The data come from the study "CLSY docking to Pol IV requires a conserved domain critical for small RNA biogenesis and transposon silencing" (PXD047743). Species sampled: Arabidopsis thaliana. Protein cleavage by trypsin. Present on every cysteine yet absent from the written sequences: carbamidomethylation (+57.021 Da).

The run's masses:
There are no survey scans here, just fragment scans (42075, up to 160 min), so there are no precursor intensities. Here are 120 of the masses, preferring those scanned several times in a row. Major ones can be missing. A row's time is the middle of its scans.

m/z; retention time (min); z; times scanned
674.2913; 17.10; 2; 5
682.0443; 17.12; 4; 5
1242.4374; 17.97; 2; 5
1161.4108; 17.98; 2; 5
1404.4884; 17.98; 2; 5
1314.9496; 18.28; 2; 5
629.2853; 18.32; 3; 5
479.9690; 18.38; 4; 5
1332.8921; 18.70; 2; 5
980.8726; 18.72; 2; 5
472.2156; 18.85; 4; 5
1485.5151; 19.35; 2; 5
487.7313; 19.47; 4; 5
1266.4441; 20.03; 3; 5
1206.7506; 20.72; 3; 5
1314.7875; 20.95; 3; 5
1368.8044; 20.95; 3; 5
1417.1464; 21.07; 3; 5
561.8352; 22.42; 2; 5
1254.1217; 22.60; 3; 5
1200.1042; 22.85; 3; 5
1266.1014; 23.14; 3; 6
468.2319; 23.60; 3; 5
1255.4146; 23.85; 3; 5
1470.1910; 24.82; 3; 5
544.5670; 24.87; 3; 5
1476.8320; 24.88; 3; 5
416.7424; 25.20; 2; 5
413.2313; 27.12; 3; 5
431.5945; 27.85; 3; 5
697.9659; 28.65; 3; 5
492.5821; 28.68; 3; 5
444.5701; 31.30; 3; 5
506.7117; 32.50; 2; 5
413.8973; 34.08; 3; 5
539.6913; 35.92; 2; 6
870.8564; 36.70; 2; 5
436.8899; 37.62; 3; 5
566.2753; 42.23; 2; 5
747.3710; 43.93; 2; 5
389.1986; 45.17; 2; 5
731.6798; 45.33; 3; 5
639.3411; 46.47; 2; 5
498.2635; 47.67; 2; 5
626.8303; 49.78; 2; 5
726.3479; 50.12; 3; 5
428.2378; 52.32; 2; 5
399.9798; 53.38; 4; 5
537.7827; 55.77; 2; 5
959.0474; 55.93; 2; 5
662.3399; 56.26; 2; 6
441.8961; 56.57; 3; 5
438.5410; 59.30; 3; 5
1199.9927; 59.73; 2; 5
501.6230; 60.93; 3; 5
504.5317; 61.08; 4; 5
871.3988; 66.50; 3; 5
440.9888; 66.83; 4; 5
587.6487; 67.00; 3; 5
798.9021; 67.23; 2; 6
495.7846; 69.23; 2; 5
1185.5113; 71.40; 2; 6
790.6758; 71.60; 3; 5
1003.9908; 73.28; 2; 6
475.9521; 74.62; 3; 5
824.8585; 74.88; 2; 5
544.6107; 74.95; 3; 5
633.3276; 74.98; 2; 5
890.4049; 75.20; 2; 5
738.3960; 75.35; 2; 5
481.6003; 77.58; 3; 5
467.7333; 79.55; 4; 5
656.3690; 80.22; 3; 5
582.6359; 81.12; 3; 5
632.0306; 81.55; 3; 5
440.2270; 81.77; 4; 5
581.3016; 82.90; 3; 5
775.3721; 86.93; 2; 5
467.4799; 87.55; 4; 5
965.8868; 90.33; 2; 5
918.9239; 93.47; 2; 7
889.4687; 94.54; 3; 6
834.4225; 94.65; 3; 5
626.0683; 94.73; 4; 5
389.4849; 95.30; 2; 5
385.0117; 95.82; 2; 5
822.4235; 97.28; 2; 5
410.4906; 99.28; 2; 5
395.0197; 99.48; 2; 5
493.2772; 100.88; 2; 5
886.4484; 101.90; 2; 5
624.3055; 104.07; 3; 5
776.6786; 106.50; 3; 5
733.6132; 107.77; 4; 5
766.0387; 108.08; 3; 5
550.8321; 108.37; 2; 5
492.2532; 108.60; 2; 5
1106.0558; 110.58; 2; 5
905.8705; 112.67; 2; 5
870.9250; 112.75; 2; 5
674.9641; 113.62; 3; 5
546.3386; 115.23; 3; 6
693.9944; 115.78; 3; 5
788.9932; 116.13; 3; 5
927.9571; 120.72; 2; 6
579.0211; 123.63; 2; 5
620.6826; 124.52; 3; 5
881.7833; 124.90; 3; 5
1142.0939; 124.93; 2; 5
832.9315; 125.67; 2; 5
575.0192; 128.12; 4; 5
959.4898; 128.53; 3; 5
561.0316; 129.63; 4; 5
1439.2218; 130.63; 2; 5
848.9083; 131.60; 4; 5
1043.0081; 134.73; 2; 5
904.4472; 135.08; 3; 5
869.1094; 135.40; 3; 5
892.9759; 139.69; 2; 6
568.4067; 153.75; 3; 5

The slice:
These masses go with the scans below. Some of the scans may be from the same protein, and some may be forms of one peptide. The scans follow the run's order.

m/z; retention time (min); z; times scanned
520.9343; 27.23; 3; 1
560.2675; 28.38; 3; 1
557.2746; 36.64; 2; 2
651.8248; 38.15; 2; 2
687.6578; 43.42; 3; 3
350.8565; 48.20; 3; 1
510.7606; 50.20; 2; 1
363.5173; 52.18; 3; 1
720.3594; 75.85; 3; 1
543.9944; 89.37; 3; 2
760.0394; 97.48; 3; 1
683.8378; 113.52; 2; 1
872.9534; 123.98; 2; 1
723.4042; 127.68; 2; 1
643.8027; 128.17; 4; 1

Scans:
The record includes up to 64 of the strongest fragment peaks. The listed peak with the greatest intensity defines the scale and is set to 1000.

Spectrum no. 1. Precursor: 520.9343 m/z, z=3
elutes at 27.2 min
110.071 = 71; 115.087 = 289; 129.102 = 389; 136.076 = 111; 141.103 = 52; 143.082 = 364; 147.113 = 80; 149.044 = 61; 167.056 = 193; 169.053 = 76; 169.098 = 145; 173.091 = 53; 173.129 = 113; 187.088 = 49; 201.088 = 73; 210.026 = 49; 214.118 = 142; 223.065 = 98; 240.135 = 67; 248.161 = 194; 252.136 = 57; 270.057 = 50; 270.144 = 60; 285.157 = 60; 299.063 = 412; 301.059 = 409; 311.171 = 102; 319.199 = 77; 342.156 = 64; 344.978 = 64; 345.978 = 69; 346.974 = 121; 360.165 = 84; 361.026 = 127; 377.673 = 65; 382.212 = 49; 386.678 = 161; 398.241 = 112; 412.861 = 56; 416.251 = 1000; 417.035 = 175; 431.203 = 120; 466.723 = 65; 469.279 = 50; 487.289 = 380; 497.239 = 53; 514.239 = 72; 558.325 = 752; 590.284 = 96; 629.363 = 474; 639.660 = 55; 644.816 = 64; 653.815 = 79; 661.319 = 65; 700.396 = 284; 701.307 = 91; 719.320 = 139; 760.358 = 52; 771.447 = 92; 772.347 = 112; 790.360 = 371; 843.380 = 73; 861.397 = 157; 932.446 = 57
Best hit: AEKTDSSAAAAAAPATK
Est. probability: 0.99
Source protein: Photosystem I reaction center subunit II-1, chloroplastic (psaD1, Q9S7H1)
Peak labels:
147.113  y(1)
248.161  y(2)
319.199  y(3)
416.251  y(4)
487.289  y(5)
558.325  y(6)
629.363  y(7)
700.396  y(8)
201.088  b(2)
719.320  b(7)
360.165  b(7)^2
790.360  b(8)
861.397  b(9)
431.203  b(9)^2
466.723  b(10)^2
129.102  y(1)-18
398.241  y(4)-18
469.279  y(5)-18
311.171  b(3)-18
701.307  b(7)-18
772.347  b(8)-18
386.678  b(8)-18^2
843.380  b(9)-18
173.091  a(2)
115.087  AA-28 internal
141.103  AP-28 internal
143.082  AA internal
169.098  AP internal
214.118  AAA internal
240.135  AAP internal
252.136  PAT-18 internal
270.144  PAT internal
285.157  AAAA internal

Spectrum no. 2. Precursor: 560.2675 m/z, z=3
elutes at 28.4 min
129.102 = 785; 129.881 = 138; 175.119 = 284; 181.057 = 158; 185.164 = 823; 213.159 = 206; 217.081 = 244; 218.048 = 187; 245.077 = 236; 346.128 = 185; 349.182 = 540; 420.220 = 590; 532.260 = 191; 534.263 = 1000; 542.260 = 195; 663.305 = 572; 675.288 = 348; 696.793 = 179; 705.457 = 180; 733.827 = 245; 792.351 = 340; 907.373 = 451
Best hit: VLKNDTTDEENASSR
Est. probability: 0.99
Source protein: Synaptotagmin-5 (SYT5, Q8L706)
Peak labels:
175.119  y(1)
349.182  y(3)
420.220  y(4)
534.263  y(5)
663.305  y(6)
792.351  y(7)
907.373  y(8)
733.827  y(13)^2
213.159  b(2)
185.164  a(2)
217.081  DT internal
245.077  DE internal

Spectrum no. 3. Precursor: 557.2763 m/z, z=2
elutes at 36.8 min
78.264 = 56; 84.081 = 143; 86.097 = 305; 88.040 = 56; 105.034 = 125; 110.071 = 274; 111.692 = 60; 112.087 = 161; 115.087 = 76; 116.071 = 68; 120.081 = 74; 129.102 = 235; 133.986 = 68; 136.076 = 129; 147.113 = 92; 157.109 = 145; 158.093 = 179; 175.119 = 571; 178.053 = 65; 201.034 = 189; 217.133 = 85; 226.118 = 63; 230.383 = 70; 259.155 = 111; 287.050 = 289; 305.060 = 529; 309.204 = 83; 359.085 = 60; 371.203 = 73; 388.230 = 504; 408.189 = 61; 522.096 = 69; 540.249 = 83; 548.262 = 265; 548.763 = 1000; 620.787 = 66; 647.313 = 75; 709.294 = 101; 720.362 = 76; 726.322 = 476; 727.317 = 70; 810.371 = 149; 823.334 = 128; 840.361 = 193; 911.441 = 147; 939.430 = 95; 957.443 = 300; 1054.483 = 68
Best hit: RFYSGDNVR
Est. probability: 0.99
Source protein: Outer envelope pore protein 24B, chloroplastic (OEP24B, Q8H0Y1)
Peak labels:
175.119  y(1)
388.230  y(3)
647.313  y(6)
810.371  y(7)
957.443  y(8)
726.322  b(6)
840.361  b(7)
939.430  b(8)
157.109  y(1)-18
158.093  y(1)-17
371.203  y(3)-17
709.294  b(6)-17
823.334  b(7)-17
911.441  a(8)
548.763  parent-17^2
88.040  immonium D
112.087  immonium R-17
120.081  immonium F
136.076  immonium Y

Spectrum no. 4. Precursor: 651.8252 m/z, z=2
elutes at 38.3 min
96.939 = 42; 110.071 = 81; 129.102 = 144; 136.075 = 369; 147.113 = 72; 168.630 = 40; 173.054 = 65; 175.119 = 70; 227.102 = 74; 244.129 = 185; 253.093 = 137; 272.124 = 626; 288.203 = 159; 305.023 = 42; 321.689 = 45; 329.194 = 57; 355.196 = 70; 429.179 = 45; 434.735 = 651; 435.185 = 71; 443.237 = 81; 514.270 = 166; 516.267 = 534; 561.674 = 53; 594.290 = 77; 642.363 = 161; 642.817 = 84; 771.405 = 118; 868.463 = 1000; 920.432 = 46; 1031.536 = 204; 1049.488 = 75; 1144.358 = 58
Best hit: DGVYPEKANPGR
Est. probability: 0.99
Source protein: Photosystem I reaction center subunit II-1, chloroplastic (psaD1, Q9S7H1) (or a close relative)
Peak labels:
175.119  y(1)
329.194  y(3)
443.237  y(4)
514.270  y(5)
642.363  y(6)
321.689  y(6)^2
771.405  y(7)
868.463  y(8)
434.735  y(8)^2
1031.536  y(9)
516.267  y(9)^2
173.054  b(2)
272.124  b(3)
435.185  b(4)
244.129  a(3)
642.817  parent-18^2
227.102  PE internal
355.196  PEK internal
136.075  immonium Y

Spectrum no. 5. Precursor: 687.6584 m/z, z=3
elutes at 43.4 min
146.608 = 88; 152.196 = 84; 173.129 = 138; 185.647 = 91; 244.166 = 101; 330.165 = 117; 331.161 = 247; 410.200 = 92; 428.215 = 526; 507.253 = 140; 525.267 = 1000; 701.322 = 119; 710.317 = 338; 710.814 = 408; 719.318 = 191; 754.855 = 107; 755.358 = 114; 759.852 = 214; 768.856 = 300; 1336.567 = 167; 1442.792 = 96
Best hit: LSSSKDKSDSDDATVPPPSGA
Est. probability: 0.90
Source protein: At3g63160 (OEP6, Q9M1X3)
Peak labels:
331.161  y(4)
428.215  y(5)
525.267  y(6)
1336.567  b(13)
719.318  b(14)^2
768.856  b(15)^2
410.200  y(5)-18
507.253  y(6)-18
710.317  b(14)-18^2
710.814  b(14)-17^2
759.852  b(15)-18^2
173.129  a(2)

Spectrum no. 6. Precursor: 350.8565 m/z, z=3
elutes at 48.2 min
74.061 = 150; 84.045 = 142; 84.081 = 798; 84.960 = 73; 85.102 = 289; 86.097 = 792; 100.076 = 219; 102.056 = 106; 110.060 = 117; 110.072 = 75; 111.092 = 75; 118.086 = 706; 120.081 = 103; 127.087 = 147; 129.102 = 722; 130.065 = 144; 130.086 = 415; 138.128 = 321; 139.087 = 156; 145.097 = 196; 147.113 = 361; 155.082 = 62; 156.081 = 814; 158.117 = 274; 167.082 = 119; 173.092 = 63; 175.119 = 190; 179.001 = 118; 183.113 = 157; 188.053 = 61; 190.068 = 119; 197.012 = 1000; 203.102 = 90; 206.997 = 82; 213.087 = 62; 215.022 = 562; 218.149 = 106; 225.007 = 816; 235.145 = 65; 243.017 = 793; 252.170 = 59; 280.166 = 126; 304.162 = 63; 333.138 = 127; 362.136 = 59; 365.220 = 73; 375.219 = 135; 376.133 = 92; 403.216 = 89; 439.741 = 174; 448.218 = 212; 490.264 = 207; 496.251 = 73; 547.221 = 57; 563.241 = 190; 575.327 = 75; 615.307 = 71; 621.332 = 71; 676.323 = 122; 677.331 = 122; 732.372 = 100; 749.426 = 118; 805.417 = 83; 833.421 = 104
Best hit: ATELRDFAK
Est. probability: 0.98
Source protein: Endoglucanase 10 (At1g75680, Q8LCP6)
Peak labels:
147.113  y(1)
74.061  y(1)^2
218.149  y(2)
365.220  y(3)
183.113  y(3)^2
749.426  y(6)
375.219  y(6)^2
439.741  y(7)^2
490.264  y(8)^2
173.092  b(2)
833.421  b(7)
129.102  y(1)-18
130.086  y(1)-17
155.082  b(2)-18
145.097  a(2)
805.417  a(7)
84.045  immonium E-18
84.081  immonium K-17
86.097  immonium L/I
102.056  immonium E
120.081  immonium F

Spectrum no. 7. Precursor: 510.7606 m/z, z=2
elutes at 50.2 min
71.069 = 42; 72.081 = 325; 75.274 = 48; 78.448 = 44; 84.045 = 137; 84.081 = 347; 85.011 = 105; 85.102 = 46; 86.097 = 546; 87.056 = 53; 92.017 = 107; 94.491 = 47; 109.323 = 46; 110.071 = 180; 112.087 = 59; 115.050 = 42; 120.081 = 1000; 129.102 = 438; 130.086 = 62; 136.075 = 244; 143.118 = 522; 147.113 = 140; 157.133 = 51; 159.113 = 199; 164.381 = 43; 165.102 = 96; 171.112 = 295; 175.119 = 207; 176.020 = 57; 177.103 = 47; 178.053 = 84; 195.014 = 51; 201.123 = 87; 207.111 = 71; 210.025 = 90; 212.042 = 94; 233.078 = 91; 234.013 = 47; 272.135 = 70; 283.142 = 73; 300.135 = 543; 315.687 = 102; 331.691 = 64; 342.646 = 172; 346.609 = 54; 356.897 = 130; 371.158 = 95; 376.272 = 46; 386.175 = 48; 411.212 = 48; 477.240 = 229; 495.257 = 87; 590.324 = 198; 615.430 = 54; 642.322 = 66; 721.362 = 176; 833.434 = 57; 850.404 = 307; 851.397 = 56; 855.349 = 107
Best hit: AVEMLSNTR
Est. probability: 0.99
Source protein: hypothetical protein (AT9943_LOCUS1658, A0A7G2DWH1)
Peak labels:
175.119  y(1)
477.240  y(4)
590.324  y(5)
721.362  y(6)
850.404  y(7)
171.112  b(2)
143.118  a(2)
72.081  immonium V
84.045  immonium E-18
86.097  immonium L/I
87.056  immonium N
112.087  immonium R-17

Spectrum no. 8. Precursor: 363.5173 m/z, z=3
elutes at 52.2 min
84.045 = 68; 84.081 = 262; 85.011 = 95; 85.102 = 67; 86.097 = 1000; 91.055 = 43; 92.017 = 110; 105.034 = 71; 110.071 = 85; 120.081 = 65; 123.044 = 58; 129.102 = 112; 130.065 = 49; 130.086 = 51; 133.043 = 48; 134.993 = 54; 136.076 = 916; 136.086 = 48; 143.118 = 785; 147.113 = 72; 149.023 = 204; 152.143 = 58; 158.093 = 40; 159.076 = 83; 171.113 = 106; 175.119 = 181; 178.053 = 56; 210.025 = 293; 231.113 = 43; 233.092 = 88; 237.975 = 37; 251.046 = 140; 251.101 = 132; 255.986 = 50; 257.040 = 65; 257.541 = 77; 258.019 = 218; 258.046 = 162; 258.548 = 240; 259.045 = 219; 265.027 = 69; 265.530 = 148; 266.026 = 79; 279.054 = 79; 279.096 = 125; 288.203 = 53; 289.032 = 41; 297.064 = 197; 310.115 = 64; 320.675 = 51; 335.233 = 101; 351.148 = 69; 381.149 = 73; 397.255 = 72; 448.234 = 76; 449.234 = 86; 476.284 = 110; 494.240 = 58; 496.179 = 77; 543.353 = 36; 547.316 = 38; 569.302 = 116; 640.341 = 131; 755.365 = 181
Best hit: GLYDAGDHIK
Est. probability: 0.99
Source protein: Endoglucanase 10 (At1g75680, Q8LCP6)
Peak labels:
147.113  y(1)
397.255  y(3)
569.302  y(5)
640.341  y(6)
320.675  y(6)^2
755.365  y(7)
171.113  b(2)
129.102  y(1)-18
130.086  y(1)-17
143.118  a(2)
251.101  YD-28 internal
279.096  YD internal
310.115  GDH internal
381.149  AGDH internal
84.081  immonium K-17
86.097  immonium L/I
110.071  immonium H
136.076  immonium Y

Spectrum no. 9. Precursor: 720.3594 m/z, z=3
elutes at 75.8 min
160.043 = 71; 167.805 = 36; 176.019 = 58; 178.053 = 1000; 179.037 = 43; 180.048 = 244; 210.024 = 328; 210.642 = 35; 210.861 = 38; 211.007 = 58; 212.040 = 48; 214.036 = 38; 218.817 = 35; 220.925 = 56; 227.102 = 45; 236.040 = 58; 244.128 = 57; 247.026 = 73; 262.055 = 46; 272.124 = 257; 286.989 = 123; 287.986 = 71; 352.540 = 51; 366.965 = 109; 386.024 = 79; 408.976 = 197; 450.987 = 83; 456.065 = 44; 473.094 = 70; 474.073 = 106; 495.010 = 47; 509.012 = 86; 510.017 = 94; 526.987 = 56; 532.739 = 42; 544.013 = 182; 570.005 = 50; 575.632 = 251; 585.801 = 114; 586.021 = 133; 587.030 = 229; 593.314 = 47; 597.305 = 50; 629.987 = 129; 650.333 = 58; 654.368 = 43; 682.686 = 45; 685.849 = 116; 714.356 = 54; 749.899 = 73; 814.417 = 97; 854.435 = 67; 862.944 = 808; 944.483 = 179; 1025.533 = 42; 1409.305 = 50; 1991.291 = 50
Against scan 4, the neutral mass is about 856.42 Da heavier. Shared peaks include scan 4's b(3). Shifted by that mass, divided by the ion's charge: scan 4's y(6)^2 to 749.899 (y(14)^2 here), y(8)^2 to 862.944 (y(16)^2 here), y(9)^2 to 944.483 (y(17)^2 here).
Best hit: DGVYPEKANPGREGVGLNMR
Est. probability: 0.90
Source protein: Photosystem I reaction center subunit II-1, chloroplastic (psaD1, Q9S7H1) (or a close relative)
Peak labels:
593.314  y(11)^2
650.333  y(12)^2
685.849  y(13)^2
749.899  y(14)^2
814.417  y(15)^2
862.944  y(16)^2
944.483  y(17)^2
629.987  y(17)^3
272.124  b(3)
854.435  y(16)-17^2
244.128  a(3)
714.356  parent-18^3

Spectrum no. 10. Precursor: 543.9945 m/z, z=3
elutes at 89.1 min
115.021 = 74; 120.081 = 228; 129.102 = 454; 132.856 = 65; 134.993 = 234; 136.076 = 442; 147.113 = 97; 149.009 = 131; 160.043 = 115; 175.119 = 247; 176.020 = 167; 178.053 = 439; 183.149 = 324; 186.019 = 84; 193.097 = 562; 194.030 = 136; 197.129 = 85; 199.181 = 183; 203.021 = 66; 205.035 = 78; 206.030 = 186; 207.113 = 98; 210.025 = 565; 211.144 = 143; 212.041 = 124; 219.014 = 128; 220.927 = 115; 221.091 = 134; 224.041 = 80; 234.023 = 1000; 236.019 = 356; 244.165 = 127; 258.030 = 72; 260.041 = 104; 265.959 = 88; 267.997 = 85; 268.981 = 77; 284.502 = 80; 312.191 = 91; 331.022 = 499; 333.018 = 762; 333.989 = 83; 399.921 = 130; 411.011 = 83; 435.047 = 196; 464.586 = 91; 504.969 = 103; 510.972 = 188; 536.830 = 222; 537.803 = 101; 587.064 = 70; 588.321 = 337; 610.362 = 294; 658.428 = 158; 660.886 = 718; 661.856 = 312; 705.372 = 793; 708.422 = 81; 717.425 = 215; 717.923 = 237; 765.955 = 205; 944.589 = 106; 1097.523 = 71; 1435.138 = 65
Best hit: VPLPQKPQKSVPSPK
Est. probability: 0.90
Source protein: Uncharacterized protein (C24_LOCUS3855, A0A5S9WK79)
Peak labels:
147.113  y(1)
244.165  y(2)
660.886  y(12)^2
717.425  y(13)^2
765.955  y(14)^2
510.972  y(14)^3
197.129  b(2)
129.102  y(1)-18
708.422  y(13)-18^2
717.923  y(13)^2 M+1

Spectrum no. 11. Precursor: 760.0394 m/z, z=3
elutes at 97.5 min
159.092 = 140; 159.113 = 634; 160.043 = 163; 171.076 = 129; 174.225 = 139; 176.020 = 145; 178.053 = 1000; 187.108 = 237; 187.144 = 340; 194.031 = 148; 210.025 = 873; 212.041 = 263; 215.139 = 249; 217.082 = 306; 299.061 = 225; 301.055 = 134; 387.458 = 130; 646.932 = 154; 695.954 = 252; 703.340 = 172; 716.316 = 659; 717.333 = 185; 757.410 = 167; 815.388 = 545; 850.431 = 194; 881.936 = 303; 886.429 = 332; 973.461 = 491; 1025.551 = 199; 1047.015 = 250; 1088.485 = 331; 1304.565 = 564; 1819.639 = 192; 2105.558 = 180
Best hit: none found

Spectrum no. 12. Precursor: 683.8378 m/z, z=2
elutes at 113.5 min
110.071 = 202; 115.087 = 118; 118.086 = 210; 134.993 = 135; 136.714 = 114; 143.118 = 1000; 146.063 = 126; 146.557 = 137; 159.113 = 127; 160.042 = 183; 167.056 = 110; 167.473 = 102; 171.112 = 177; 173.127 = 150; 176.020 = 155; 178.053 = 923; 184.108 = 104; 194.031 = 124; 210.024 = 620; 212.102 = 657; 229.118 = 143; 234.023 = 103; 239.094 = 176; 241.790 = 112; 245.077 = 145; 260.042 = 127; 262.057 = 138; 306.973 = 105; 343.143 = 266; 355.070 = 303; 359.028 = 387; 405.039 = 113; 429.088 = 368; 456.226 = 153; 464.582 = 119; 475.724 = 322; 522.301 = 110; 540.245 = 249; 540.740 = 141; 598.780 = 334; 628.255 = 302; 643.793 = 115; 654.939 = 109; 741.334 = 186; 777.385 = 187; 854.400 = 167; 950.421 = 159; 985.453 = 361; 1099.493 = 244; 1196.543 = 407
Best hit: GIPNMLLHEDEV
Est. probability: 0.99
Source protein: Multifunctional methyltransferase subunit TRM112 homolog A (TRM112A, Q8LFJ5) (or a close relative)
Peak labels:
118.086  y(1)
628.255  y(5)
741.334  y(6)
985.453  y(8)
1099.493  y(9)
1196.543  y(10)
598.780  y(10)^2
171.112  b(2)
229.118  y(2)-18
143.118  a(2)
343.143  PNM internal
456.226  IPNM internal
110.071  immonium H

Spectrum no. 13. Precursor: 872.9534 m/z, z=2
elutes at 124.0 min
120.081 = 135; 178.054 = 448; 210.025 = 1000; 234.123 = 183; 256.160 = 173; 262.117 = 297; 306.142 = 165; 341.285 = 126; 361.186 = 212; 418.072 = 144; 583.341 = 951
Best hit: NFVVADGTNMLPPLEK
Est. probability: 0.60
Other contenders: something else (0.40)
Source protein: hypothetical protein (AT9943_LOCUS1658, A0A7G2DWH1), if the peptide is right
Peak labels:
583.341  y(5)
262.117  b(2)
361.186  b(3)
234.123  a(2)
120.081  immonium F

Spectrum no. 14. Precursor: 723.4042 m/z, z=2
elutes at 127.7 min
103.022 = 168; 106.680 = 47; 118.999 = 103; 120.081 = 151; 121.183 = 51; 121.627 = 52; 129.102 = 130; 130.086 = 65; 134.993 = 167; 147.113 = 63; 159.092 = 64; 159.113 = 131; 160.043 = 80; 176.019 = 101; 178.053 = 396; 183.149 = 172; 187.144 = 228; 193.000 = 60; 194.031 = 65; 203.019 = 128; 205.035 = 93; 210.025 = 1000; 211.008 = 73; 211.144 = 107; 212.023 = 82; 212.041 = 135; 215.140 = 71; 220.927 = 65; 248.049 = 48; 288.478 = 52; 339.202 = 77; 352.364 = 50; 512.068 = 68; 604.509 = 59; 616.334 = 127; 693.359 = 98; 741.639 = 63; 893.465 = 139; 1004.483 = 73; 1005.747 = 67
Best hit: TIPLQSLGIGFGDK
Est. probability: 0.90
Source protein: hypothetical protein (AT9943_LOCUS1658, A0A7G2DWH1)
Peak labels:
147.113  y(1)
693.359  y(7)
616.334  y(12)^2
215.140  b(2)
129.102  y(1)-18
130.086  y(1)-17
187.144  a(2)
120.081  immonium F

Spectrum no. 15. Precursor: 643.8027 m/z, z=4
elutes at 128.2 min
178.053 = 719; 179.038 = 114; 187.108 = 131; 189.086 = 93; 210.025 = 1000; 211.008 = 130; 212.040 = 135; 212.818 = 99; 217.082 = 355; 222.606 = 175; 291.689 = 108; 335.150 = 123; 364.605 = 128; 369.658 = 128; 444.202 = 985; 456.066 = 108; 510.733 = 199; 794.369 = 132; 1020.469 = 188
Best hit: unidentified

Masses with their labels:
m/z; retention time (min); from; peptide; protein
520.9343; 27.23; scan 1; AEKTDSSAAAAAAPATK; psaD1
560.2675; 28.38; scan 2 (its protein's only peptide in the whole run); VLKNDTTDEENASSR; SYT5 (rests on one peptide)
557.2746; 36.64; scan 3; RFYSGDNVR; OEP24B
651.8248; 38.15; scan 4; DGVYPEKANPGR; psaD1 (or a close relative)
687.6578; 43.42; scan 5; LSSSKDKSDSDDATVPPPSGA; OEP6
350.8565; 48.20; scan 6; ATELRDFAK; At1g75680
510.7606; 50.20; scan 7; AVEMLSNTR; hypothetical protein (A0A7G2DWH1)
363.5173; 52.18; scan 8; GLYDAGDHIK; At1g75680
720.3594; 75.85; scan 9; DGVYPEKANPGREGVGLNMR; psaD1 (or a close relative)
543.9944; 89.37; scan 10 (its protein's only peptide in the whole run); VPLPQKPQKSVPSPK; Uncharacterized protein (A0A5S9WK79) (rests on one peptide)
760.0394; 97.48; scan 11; not assigned; -
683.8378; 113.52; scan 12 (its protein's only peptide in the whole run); GIPNMLLHEDEV; TRM112A (or a close relative) (rests on one peptide)
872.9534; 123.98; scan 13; NFVVADGTNMLPPLEK (uncertain); hypothetical protein (A0A7G2DWH1), if the peptide is right
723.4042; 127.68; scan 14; TIPLQSLGIGFGDK; hypothetical protein (A0A7G2DWH1)
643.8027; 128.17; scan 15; not assigned; -

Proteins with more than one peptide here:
- Scans 1, 4 and 9: 3 peptides of Photosystem I reaction center subunit II-1, chloroplastic (psaD1, Q9S7H1). These scans cover residues 45-61 and 168-187 of its 208 residues. 2 of the peptides could also come from a close relative.
- Scans 6 and 8: 2 peptides of Endoglucanase 10 (At1g75680, Q8LCP6). These scans cover residues 103-112 and 405-413 of its 525 residues.
- Scans 7 and 14: 2 peptides of hypothetical protein (AT9943_LOCUS1658, A0A7G2DWH1). These scans cover residues 414-422 and 657-670 of its 1087 residues. Scan 13 may belong here too.